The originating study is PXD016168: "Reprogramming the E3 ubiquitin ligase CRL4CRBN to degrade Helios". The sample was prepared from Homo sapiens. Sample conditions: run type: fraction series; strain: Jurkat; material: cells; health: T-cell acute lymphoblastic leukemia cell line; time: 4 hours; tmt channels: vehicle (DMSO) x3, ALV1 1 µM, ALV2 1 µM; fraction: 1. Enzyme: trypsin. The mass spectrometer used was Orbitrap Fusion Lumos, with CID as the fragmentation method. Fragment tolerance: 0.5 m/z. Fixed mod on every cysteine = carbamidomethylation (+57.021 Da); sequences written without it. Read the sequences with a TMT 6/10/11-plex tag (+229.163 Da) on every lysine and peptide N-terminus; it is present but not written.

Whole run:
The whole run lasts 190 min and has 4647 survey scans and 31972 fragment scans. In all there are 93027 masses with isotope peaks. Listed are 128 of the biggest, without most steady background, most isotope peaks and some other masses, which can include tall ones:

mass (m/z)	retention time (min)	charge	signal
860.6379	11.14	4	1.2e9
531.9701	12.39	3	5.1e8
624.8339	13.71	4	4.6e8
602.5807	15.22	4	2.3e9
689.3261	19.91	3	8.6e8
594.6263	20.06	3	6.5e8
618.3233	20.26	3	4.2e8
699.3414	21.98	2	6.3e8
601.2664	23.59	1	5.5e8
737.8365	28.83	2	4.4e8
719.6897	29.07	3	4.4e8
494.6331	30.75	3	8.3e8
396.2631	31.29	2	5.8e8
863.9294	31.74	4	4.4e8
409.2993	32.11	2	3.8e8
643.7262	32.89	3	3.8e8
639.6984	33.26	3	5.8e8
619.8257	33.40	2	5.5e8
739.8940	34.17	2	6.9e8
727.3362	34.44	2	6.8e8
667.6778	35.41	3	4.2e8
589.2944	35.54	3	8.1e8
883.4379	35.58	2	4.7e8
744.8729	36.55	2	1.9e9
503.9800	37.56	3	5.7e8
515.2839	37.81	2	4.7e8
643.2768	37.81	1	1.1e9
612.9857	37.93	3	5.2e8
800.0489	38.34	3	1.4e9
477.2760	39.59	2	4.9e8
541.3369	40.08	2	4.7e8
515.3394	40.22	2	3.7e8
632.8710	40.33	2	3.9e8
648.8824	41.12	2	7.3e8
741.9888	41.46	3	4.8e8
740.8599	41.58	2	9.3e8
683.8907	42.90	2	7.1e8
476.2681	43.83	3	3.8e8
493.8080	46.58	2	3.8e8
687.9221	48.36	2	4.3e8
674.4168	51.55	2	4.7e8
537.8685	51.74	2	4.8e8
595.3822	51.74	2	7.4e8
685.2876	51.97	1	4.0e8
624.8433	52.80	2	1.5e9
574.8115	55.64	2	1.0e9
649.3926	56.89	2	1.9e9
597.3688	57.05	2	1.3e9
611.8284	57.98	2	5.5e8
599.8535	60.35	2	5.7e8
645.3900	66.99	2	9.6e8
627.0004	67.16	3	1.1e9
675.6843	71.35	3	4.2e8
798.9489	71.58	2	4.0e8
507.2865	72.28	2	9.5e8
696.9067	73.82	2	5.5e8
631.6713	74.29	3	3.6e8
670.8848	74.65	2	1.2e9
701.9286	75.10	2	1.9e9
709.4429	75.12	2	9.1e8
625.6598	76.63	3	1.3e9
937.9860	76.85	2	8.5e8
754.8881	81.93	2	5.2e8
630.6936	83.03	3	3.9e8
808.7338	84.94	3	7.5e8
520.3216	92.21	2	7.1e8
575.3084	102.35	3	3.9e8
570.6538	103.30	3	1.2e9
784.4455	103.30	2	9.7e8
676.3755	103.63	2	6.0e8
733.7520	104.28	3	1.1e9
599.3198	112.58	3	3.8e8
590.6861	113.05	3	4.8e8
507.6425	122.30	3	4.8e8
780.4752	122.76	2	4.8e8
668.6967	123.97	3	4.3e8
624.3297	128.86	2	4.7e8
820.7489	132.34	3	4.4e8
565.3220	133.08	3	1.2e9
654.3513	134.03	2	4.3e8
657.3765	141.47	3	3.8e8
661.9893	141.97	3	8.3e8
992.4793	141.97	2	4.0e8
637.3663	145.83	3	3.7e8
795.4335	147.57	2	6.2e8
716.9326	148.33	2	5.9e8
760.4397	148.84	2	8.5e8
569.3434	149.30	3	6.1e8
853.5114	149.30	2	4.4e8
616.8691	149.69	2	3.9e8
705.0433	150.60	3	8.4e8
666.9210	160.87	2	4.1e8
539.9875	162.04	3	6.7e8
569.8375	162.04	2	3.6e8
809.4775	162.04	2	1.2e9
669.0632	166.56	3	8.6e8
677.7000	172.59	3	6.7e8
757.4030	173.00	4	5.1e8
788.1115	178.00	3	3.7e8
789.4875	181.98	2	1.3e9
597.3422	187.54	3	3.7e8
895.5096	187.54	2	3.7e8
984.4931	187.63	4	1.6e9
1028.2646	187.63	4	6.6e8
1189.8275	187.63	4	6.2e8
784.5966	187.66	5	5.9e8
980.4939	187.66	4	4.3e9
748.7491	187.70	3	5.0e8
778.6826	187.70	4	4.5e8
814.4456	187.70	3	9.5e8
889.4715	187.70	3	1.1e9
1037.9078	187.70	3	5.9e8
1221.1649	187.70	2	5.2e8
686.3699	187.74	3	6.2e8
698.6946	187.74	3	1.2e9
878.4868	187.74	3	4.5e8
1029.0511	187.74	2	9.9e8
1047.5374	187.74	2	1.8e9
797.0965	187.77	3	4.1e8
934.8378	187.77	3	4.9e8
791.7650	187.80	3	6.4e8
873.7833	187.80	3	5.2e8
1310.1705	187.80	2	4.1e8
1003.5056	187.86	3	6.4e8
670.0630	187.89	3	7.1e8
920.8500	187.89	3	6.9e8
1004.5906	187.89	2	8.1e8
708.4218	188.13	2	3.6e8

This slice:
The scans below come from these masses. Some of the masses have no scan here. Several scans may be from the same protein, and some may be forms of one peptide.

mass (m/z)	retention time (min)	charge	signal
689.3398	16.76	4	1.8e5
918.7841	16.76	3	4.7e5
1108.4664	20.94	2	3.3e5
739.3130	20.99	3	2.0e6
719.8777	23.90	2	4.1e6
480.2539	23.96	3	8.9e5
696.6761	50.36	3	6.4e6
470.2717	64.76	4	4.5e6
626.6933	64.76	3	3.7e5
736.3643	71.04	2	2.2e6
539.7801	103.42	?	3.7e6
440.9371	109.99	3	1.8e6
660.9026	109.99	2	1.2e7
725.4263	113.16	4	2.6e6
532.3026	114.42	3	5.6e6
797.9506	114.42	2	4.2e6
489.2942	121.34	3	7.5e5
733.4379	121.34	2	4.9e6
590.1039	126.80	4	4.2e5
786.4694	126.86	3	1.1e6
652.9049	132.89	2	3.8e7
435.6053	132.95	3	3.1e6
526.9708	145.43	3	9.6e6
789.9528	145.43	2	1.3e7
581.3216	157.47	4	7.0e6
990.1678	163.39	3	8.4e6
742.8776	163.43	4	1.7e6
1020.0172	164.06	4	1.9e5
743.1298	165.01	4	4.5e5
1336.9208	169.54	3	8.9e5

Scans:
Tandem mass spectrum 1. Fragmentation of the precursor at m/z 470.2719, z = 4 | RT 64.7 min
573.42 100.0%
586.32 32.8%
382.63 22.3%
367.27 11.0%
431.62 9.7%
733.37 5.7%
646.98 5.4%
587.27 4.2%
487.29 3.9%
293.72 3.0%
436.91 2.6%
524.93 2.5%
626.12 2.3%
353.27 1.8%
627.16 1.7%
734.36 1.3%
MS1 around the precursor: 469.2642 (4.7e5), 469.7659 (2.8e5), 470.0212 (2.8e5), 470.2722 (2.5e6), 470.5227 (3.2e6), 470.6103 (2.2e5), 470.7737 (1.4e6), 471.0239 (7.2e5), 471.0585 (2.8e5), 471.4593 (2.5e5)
Fragment matches: 524.93 (y7 2+), 573.42 (y8 2+), 646.98 (y9 2+), 431.62 (y9 3+), 487.29 (b2), 586.32 (b3), 293.72 (b3 2+), 733.37 (b4), 367.27 (b4 2+), 382.63 (y8 3+ or y4 2+), 587.27 (b3 isotope), 734.36 (b4 isotope)
Ranked matches:
#1 EQVFPVDALHHK: good, 90%

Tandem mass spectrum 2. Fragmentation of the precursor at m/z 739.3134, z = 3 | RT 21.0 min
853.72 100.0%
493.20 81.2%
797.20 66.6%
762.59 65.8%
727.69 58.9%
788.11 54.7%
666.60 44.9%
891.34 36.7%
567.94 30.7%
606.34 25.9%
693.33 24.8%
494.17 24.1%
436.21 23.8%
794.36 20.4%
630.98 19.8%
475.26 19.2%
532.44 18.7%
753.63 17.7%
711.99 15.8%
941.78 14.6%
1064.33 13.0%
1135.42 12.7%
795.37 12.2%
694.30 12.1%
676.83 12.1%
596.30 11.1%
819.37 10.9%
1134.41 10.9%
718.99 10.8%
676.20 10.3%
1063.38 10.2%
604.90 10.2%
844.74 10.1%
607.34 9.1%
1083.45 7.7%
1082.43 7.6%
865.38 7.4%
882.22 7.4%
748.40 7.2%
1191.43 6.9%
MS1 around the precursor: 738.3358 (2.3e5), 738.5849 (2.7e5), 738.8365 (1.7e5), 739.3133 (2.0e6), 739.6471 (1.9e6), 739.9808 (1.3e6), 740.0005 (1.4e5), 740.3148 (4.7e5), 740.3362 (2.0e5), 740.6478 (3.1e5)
Fragment matches: 436.21 (y3), 493.20 (y4), 606.34 (y5), 693.33 (y6), 794.36 (y7), 865.38 (y8), 1082.43 (y10), 748.40 (b5), 819.37 (b6), 1063.38 (b8), 1134.41 (b9), 567.94 (b9 2+), 1191.43 (b10), 596.30 (b10 2+), 711.99 (b12 2+), 762.59 (b13 2+), 891.34 (b16 2+), 941.78 (b17 2+), 475.26 (y4-H2O), 676.20 (b11 2+ or y6-NH3), 494.17 (y4 isotope), 607.34 (y5 isotope), 694.30 (y6 isotope), 795.37 (y7 isotope)
Ranked matches:
#1 DCEGGADEAGCATSLGTCR: firm, 99%

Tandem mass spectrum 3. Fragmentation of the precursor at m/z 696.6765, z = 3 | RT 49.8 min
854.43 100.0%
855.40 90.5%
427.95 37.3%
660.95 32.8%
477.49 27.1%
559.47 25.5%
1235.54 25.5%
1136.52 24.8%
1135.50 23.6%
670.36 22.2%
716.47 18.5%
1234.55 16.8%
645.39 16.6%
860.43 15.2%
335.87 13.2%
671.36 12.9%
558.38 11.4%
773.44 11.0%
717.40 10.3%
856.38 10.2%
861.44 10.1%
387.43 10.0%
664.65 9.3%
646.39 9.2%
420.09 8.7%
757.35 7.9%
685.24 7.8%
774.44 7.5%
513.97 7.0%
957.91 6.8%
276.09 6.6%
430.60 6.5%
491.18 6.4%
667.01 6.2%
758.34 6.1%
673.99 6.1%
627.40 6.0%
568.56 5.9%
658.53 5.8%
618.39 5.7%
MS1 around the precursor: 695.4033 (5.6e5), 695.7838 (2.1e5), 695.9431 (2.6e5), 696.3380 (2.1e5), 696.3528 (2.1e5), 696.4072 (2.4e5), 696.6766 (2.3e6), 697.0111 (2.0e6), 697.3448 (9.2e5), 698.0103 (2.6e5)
Fragment matches: 670.36 (y5), 335.87 (y5 2+), 757.35 (y6), 854.43 (y7), 427.95 (y7 2+), 477.49 (y8 2+), 658.53 (y11 2+), 558.38 (b4), 645.39 (b5), 716.47 (b6), 773.44 (b7), 387.43 (b7 2+), 860.43 (b8), 1135.50 (b10), 568.56 (b10 2+), 1234.55 (b11), 957.91 (b17 2+), 627.40 (b5-H2O), 559.47 (b10-H2O 2+), 646.39 (b5 isotope), 717.40 (b6 isotope), 861.44 (b8 isotope)
Ranked matches:
#1 VASASAGSCDVPSPFNHR: firm, 99%

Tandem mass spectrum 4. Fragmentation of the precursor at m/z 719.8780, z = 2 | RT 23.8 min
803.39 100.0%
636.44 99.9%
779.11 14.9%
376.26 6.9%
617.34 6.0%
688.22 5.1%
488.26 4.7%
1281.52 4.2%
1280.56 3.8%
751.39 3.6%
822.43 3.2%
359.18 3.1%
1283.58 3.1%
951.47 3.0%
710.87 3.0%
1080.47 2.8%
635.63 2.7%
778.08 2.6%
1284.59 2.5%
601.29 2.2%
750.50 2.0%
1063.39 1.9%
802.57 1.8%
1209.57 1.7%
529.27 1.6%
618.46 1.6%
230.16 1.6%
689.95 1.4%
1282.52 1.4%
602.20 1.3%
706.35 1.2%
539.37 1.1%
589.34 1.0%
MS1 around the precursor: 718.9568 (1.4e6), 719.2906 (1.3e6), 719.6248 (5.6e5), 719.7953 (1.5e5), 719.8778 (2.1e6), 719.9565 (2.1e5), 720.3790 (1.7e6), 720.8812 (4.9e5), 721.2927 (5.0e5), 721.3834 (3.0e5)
Fragment matches: 376.26 (y1), 539.37 (y2), 636.44 (y3), 751.39 (y4), 822.43 (y5), 951.47 (y6), 1080.47 (y7), 488.26 (b2), 617.34 (b3), 688.22 (b4), 803.39 (b5), 710.87 (precursor-H2O 2+)
Ranked matches:
#1 EEEADPYK: firm, 99%

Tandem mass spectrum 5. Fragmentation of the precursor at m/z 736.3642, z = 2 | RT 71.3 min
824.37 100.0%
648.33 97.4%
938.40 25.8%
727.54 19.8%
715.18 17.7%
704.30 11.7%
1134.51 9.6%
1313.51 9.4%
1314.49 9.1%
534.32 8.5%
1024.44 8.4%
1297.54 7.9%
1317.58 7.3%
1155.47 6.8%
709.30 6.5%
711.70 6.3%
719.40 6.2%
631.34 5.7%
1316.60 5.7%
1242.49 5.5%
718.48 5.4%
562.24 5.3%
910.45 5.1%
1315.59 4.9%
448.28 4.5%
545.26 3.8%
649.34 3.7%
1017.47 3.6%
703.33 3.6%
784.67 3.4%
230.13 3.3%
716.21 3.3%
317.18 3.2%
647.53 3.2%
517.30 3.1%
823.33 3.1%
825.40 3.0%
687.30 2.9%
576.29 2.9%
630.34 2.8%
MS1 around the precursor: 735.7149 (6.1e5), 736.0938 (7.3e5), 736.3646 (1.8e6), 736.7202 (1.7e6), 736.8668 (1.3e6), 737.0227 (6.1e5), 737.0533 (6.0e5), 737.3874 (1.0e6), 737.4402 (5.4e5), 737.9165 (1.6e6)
Fragment matches: 534.32 (y4), 648.33 (y5), 1024.44 (y8), 1155.47 (y9), 317.18 (b1), 448.28 (b2), 562.24 (b3), 709.30 (b4), 824.37 (b5), 938.40 (b6), 1134.51 (b8), 1297.54 (b9), 517.30 (y4-NH3), 630.34 (y5-H2O), 631.34 (y5-NH3), 545.26 (b3-NH3), 1017.47 (b7-H2O), 727.54 (precursor-H2O 2+), 649.34 (y5 isotope), 825.40 (b5 isotope)
Ranked matches:
#1 SMNFDNPVYR: firm, 99%

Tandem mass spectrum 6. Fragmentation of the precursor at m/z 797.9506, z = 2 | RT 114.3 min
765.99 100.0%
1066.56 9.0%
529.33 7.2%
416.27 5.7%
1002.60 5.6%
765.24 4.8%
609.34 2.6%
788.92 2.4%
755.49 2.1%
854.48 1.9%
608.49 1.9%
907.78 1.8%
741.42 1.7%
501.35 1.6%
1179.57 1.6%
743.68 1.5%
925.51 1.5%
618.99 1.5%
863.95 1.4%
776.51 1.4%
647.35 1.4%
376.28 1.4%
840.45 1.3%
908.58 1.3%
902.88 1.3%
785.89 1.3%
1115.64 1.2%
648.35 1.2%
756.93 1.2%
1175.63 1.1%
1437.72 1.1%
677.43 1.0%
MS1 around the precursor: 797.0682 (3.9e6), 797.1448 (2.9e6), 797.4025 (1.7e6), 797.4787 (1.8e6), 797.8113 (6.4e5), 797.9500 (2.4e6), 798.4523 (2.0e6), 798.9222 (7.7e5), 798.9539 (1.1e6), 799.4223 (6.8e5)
Fragment matches: 376.28 (y1), 741.42 (y4), 1066.56 (y7), 416.27 (b2), 529.33 (b3), 755.49 (b5), 854.48 (b6), 925.51 (b7), 609.34 (b4-NH3), 501.35 (a3), 788.92 (precursor-H2O 2+)
Ranked matches:
#1 GEIPEVAFM[Oxidation]K: firm, 99%

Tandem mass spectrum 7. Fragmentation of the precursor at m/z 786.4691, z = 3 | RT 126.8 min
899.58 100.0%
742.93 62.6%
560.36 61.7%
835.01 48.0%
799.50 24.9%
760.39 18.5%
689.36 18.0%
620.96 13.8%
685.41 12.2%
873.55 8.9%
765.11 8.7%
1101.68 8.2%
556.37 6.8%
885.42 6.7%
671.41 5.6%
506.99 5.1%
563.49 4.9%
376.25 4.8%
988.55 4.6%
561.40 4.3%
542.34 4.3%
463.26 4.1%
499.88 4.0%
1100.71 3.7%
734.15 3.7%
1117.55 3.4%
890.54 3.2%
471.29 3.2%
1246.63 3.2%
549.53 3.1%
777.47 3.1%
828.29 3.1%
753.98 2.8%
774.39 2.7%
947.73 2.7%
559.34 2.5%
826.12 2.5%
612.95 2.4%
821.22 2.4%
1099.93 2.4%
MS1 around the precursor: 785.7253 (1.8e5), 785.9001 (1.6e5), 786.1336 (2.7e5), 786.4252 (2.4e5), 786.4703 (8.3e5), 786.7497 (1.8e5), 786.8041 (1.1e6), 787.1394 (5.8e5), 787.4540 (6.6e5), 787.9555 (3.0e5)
Fragment matches: 376.25 (y1), 463.26 (y2), 560.36 (y3), 689.36 (y4), 760.39 (y5), 873.55 (y6), 988.55 (y7), 1117.55 (y8), 1246.63 (y9), 765.11 (y12 2+), 471.29 (b4 2+), 499.88 (b5 2+), 556.37 (b6 2+), 620.96 (b7 2+), 685.41 (b8 2+), 742.93 (b9 2+), 799.50 (b10 2+), 835.01 (b11 2+), 899.58 (b12 2+), 542.34 (y3-H2O), 826.12 (b11-H2O 2+), 890.54 (b12-H2O 2+), 561.40 (y3 isotope)
Ranked matches:
#1 KLQLGIEEDLAEPSK: firm, 99%

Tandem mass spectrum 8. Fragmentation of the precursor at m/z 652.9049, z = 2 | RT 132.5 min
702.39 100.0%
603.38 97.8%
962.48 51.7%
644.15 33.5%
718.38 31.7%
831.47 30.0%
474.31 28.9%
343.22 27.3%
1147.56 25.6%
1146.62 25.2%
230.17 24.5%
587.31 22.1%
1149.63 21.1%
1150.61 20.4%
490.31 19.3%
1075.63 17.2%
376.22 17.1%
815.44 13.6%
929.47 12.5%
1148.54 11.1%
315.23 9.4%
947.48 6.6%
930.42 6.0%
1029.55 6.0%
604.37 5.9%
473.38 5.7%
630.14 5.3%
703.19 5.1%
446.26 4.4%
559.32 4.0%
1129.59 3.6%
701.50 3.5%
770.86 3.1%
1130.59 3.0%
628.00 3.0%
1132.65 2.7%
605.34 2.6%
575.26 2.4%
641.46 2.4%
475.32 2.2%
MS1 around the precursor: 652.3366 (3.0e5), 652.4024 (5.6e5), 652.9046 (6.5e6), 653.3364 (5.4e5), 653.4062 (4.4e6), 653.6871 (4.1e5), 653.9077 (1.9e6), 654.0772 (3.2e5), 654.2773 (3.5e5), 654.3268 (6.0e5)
Fragment matches: 376.22 (y1), 490.31 (y2), 603.38 (y3), 718.38 (y4), 831.47 (y5), 962.48 (y6), 343.22 (b1), 474.31 (b2), 587.31 (b3), 702.39 (b4), 815.44 (b5), 929.47 (b6), 701.50 (y4-NH3), 315.23 (a1), 446.26 (a2), 559.32 (a3), 644.15 (precursor-H2O 2+), 475.32 (b2 isotope), 604.37 (y3 isotope), 703.19 (b4 isotope), 930.42 (b6 isotope)
Ranked matches:
#1 LMLDLNK: firm, 99%

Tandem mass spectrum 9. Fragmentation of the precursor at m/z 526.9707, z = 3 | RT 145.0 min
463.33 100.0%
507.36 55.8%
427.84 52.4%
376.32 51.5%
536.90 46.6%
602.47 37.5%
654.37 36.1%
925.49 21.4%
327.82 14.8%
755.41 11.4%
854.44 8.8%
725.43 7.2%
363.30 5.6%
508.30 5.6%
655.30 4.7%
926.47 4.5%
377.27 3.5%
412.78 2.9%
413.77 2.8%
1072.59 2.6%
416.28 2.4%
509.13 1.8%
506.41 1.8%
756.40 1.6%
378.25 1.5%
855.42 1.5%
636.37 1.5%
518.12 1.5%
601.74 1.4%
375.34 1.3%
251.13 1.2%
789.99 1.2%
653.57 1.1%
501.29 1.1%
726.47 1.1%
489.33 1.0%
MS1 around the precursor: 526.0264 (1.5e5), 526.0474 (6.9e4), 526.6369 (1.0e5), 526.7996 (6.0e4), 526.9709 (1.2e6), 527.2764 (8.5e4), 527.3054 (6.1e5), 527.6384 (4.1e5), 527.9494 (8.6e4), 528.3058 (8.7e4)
Compared with scan 6, this peptide measures about 16.00 Da lighter. Shared peaks include scan 6's b2, b5, b6, b7 and y1. Moved by the same mass: scan 6's y4 to 725.43.
Fragment matches: 376.32 (y1), 507.36 (y2), 654.37 (y3), 327.82 (y3 2+), 725.43 (y4), 363.30 (y4 2+), 412.78 (y5 2+), 416.28 (b2), 755.41 (b5), 854.44 (b6), 427.84 (b6 2+), 925.49 (b7), 463.33 (b7 2+), 1072.59 (b8), 536.90 (b8 2+), 602.47 (b9 2+), 377.27 (y1 isotope), 508.30 (y2 isotope), 655.30 (y3 isotope), 726.47 (y4 isotope), 756.40 (b5 isotope), 855.42 (b6 isotope), 926.47 (b7 isotope)
Ranked matches:
#1 GEIPEVAFMK: firm, 99%

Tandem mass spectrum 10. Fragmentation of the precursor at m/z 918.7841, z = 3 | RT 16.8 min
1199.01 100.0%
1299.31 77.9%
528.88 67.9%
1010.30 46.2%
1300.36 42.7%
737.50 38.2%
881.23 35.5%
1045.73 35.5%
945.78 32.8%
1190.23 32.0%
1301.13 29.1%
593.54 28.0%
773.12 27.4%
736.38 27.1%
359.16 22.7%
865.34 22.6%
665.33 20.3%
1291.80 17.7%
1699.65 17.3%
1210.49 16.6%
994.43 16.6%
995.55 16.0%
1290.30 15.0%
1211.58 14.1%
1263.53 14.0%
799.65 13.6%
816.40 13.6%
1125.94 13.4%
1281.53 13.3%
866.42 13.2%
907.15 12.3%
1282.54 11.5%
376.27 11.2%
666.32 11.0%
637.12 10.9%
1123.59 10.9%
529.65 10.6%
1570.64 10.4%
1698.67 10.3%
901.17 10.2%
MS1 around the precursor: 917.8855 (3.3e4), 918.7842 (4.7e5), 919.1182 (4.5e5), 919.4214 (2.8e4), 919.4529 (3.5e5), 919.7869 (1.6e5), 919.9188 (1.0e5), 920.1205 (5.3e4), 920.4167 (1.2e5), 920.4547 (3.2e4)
Fragment matches: 376.27 (y1), 665.33 (y3), 736.38 (y4), 865.34 (y5), 994.43 (y6), 1123.59 (y7), 1210.49 (y8), 1281.53 (y9), 1698.67 (y13), 907.15 (y14 2+), 1199.01 (y17 2+), 799.65 (y17 3+), 359.16 (b1), 528.88 (b5 2+), 593.54 (b6 2+), 637.12 (b7 2+), 737.50 (b9 2+), 773.12 (b10 2+), 816.40 (b11 2+), 881.23 (b12 2+), 945.78 (b13 2+), 1010.30 (b14 2+), 1045.73 (b15 2+), 1125.94 (b16 2+), 1190.23 (b17 2+), 1263.53 (y9-H2O), 666.32 (y3 isotope), 866.42 (y5 isotope), 1211.58 (y8 isotope), 1282.54 (y9 isotope)
Ranked matches:
#1 EPQKN[Deamidated]ESSNASEEEACEK: good, 85%
#2 EPQ[Deamidated]KNESSNASEEEACEK: speculative, 10%

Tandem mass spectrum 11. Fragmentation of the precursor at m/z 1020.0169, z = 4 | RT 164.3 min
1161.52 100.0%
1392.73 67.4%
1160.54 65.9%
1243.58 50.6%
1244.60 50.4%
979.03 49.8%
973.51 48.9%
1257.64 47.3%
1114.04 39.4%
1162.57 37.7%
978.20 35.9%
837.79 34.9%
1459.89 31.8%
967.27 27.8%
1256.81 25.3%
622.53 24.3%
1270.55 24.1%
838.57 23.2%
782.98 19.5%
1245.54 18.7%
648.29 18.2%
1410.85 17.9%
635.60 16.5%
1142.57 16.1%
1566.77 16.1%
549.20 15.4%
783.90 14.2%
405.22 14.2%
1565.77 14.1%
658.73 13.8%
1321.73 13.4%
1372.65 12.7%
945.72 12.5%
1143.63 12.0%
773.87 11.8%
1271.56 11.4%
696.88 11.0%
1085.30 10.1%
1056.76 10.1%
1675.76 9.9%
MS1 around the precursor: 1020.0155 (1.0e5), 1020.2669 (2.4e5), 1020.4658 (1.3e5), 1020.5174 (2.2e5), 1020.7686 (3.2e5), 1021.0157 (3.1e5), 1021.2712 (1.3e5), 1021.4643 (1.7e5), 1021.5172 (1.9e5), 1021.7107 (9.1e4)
Fragment matches: 405.22 (y3), 1243.58 (y11), 622.53 (y11 2+), 1372.65 (y12), 1410.85 (y26 2+), 1566.77 (y29 2+), 1160.54 (b9), 1257.64 (b10), 782.98 (b13 2+), 1142.57 (b9-H2O), 1143.63 (b9-H2O isotope)
Ranked matches:
#1 ALDEVTSSQPPPLPPPPPPAQ[Deamidated]ETQEPSPILDSEETR: speculative, 20%
#2 ALDEVTSSQPPPLPPPPPPAQETQ[Deamidated]EPSPILDSEETR: speculative, 15%
#3 ALDEVTSSQ[Deamidated]PPPLPPPPPPAQETQEPSPILDSEETR: speculative, 10%
#4 ALDEVTSSQPPPLPPPPPPAQETQEPSPILDSEETR as its M+1 isotope: speculative, 5%

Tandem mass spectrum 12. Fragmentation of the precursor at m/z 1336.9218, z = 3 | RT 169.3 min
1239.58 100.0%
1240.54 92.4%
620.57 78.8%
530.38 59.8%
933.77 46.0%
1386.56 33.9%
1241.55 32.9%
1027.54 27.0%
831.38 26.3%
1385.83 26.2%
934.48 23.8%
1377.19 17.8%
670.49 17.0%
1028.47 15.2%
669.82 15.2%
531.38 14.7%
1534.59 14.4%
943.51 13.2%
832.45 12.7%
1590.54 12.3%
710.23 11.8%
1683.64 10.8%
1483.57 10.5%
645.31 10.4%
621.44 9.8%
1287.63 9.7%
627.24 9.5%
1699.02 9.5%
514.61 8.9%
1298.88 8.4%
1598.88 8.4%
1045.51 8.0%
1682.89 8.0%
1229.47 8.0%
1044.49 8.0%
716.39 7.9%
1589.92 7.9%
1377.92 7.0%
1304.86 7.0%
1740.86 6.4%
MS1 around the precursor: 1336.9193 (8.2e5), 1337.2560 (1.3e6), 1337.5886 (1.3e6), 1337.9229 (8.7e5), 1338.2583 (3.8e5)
Fragment matches: 530.38 (y3), 645.31 (y4), 716.39 (y5), 831.38 (y6), 1027.54 (y8), 1239.58 (y10), 620.57 (y10 2+), 669.82 (y11 2+), 933.77 (y15 2+), 943.51 (b7), 1044.49 (b8), 1229.47 (b10), 1385.83 (b23 2+), 1682.89 (b29 2+), 627.24 (y4-H2O), 1483.57 (a12 or y25 2+), 531.38 (y3 isotope), 832.45 (y6 isotope), 1028.47 (y8 isotope), 1240.54 (y10 isotope)
Ranked matches:
#1 TDPASLETGQDS[Phospho]EDDSGEPEDWVPDPVDADPGK: tentative, 45%
#2 TDPASLETGQDSEDDS[Phospho]GEPEDWVPDPVDADPGK: speculative, 35%

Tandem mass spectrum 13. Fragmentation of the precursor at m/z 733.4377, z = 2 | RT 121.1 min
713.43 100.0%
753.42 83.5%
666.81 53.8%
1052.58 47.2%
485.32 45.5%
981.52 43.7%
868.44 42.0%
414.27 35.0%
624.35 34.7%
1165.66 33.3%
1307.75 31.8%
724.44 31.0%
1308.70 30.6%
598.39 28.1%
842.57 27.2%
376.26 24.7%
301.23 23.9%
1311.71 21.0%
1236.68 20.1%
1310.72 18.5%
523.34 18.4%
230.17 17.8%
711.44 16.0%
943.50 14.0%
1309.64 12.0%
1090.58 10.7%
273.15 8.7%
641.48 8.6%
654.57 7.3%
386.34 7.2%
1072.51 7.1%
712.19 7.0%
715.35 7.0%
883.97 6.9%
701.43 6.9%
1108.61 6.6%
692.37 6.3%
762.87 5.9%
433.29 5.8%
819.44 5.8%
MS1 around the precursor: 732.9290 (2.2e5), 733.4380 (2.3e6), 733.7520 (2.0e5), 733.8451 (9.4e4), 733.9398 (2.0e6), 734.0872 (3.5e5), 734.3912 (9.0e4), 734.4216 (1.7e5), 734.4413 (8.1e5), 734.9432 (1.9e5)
Fragment matches: 376.26 (y1), 523.34 (y2), 624.35 (y3), 753.42 (y4), 868.44 (y5), 981.52 (y6), 1052.58 (y7), 1165.66 (y8), 301.23 (b1), 414.27 (b2), 485.32 (b3), 598.39 (b4), 713.43 (b5), 842.57 (b6), 943.50 (b7), 1090.58 (b8), 1072.51 (b8-H2O), 273.15 (a1), 386.34 (a2), 724.44 (precursor-H2O 2+)
Ranked matches:
#1 ALALDETFK: firm, 99%

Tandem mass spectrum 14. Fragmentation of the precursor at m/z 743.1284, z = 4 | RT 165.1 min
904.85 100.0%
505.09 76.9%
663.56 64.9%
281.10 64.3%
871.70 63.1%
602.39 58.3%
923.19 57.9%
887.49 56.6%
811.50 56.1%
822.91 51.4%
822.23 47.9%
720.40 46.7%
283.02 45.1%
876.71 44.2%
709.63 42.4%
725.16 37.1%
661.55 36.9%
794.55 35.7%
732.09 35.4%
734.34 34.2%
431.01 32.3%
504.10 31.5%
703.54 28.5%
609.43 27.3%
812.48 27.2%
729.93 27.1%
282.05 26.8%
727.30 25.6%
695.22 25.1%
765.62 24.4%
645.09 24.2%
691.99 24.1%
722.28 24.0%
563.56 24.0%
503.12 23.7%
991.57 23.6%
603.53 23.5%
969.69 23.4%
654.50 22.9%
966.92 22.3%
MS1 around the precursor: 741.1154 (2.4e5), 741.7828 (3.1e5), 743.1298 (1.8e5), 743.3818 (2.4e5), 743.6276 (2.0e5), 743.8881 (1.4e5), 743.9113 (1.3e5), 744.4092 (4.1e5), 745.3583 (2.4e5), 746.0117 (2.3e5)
Fragment matches: 505.09 (y2), 602.39 (y3), 703.54 (y4), 876.71 (y14 2+), 904.85 (y15 2+), 969.69 (y16 2+), 609.43 (b9 2+), 645.09 (b10 2+), 709.63 (b11 2+), 794.55 (b13 2+), 603.53 (y3 isotope)
Ranked matches:
#1 DLCDGQLEGAEIGSTEITFTPEK as its M+1 isotope: good, 90%

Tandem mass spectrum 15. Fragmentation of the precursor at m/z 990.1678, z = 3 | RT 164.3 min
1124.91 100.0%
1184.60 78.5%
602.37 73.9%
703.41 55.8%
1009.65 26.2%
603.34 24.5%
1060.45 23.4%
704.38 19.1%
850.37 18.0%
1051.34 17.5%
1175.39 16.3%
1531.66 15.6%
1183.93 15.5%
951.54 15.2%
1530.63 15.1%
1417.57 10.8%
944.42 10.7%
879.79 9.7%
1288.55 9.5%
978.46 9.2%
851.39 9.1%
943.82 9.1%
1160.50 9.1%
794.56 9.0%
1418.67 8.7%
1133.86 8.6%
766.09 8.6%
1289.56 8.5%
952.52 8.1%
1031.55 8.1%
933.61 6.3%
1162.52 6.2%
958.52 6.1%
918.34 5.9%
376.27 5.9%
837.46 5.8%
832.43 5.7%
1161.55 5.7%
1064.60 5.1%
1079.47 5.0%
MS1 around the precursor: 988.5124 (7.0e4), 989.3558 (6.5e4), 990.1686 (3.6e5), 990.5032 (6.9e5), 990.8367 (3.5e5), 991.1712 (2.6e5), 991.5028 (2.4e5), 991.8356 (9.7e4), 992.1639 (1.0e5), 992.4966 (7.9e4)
Fragment matches: 376.27 (y1), 602.37 (y3), 703.41 (y4), 850.37 (y5), 951.54 (y6), 1064.60 (y7), 918.34 (b6), 1031.55 (b7), 1160.50 (b8), 1288.55 (b10), 1417.57 (b11), 1530.63 (b12), 766.09 (b12 2+), 794.56 (b13 2+), 1009.65 (b17 2+), 1060.45 (b18 2+), 1133.86 (b19 2+), 1183.93 (b20 2+), 933.61 (y6-H2O), 943.82 (b16-H2O 2+), 1124.91 (b19-H2O 2+), 603.34 (y3 isotope), 704.38 (y4 isotope), 851.39 (y5 isotope), 952.52 (y6 isotope), 1161.55 (b8 isotope), 1289.56 (b10 isotope), 1418.67 (b11 isotope), 1531.66 (b12 isotope)
Ranked matches:
#1 DLCDGQLEGAEIGSTEITFTPEK: firm, 99%

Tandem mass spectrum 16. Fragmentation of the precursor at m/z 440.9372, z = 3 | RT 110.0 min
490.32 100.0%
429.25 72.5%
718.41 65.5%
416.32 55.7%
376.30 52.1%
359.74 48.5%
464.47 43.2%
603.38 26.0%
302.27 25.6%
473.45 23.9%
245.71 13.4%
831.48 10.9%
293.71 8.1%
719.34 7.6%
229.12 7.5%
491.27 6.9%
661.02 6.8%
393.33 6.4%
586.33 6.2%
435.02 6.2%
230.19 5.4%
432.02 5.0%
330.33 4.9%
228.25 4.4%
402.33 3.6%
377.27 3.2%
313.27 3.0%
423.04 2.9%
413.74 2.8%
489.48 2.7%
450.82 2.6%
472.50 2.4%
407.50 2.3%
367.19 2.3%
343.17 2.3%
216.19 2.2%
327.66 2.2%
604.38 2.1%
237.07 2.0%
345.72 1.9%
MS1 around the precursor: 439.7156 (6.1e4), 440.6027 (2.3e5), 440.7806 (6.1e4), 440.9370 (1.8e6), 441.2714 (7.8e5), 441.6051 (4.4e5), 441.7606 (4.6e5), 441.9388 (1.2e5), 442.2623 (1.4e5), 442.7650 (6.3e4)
Fragment matches: 376.30 (y1), 343.17 (b1), 473.45 (b6 2+), 464.47 (b6-H2O 2+), 245.71 (y2 2+ or b2 2+), 302.27 (y3 2+ or b3 2+), 359.74 (y4 2+ or b4 2+), 416.32 (y5 2+ or b5 2+), 490.32 (y2 or b2), 603.38 (y3 or b3), 718.41 (y4 or b4), 831.48 (y5 or b5), 377.27 (y1 isotope)
Ranked matches:
#1 LM[Oxidation]LDLNK: firm, 99%

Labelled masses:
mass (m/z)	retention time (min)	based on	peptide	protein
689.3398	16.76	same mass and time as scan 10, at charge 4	EPQKN[Deamidated]ESSNASEEEACEK (site uncertain)	RANBP3
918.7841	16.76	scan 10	EPQKN[Deamidated]ESSNASEEEACEK (site uncertain)	RANBP3
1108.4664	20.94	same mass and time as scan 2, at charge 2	DCEGGADEAGCATSLGTCR	LRP8
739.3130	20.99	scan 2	DCEGGADEAGCATSLGTCR	LRP8
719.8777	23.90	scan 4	EEEADPYK	TAF3
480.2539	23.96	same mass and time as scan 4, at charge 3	EEEADPYK	TAF3
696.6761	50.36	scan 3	VASASAGSCDVPSPFNHR	DBN1
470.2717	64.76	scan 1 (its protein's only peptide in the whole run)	EQVFPVDALHHK	POLG2 (rests on one peptide)
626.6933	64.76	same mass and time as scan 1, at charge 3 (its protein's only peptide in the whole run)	EQVFPVDALHHK	POLG2 (rests on one peptide)
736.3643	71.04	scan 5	SMNFDNPVYR	LRP8 (or a close relative)
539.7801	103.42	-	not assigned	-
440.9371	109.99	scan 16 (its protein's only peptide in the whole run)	LM[Oxidation]LDLNK	HADHB (rests on one peptide)
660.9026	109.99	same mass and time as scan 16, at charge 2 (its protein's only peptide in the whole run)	LM[Oxidation]LDLNK	HADHB (rests on one peptide)
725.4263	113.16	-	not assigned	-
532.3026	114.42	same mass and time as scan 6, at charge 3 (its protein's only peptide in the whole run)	GEIPEVAFM[Oxidation]K	NXF1 (rests on one peptide)
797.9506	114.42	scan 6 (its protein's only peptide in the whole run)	GEIPEVAFM[Oxidation]K	NXF1 (rests on one peptide)
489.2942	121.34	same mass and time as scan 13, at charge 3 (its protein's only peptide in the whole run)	ALALDETFK	TTC14 (rests on one peptide)
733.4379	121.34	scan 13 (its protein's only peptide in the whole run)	ALALDETFK	TTC14 (rests on one peptide)
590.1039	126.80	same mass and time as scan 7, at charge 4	KLQLGIEEDLAEPSK	USP48
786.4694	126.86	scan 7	KLQLGIEEDLAEPSK	USP48
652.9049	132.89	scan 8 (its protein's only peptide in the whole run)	LMLDLNK	HADHB (rests on one peptide)
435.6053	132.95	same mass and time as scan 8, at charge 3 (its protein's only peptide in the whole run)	LMLDLNK	HADHB (rests on one peptide)
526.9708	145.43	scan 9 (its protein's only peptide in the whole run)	GEIPEVAFMK	NXF1 (rests on one peptide)
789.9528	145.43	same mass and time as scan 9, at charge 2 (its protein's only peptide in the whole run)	GEIPEVAFMK	NXF1 (rests on one peptide)
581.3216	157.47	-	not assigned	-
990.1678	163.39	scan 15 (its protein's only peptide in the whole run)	DLCDGQLEGAEIGSTEITFTPEK	RTCA (rests on one peptide)
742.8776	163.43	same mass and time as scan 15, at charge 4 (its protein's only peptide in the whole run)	DLCDGQLEGAEIGSTEITFTPEK	RTCA (rests on one peptide)
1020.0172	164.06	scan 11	ALDEVTSSQPPPLPPPPPPAQ[Deamidated]ETQEPSPILDSEETR (only a guess)	DBN1, if the peptide is right
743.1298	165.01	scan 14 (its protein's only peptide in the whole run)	DLCDGQLEGAEIGSTEITFTPEK as its M+1 isotope	RTCA (rests on one peptide)
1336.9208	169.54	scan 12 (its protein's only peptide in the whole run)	TDPASLETGQDS[Phospho]EDDSGEPEDWVPDPVDADPGK (only a guess)	ANAPC2, if the peptide is right (rests on one peptide)

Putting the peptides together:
- Scans 2 and 5: 2 peptides of Isoform 2 of Low-density lipoprotein receptor-related protein 8 (LRP8, Q14114-2). These scans cover residues 153-171 and 654-663 of its 700 residues. 1 of the peptides could also come from a close relative.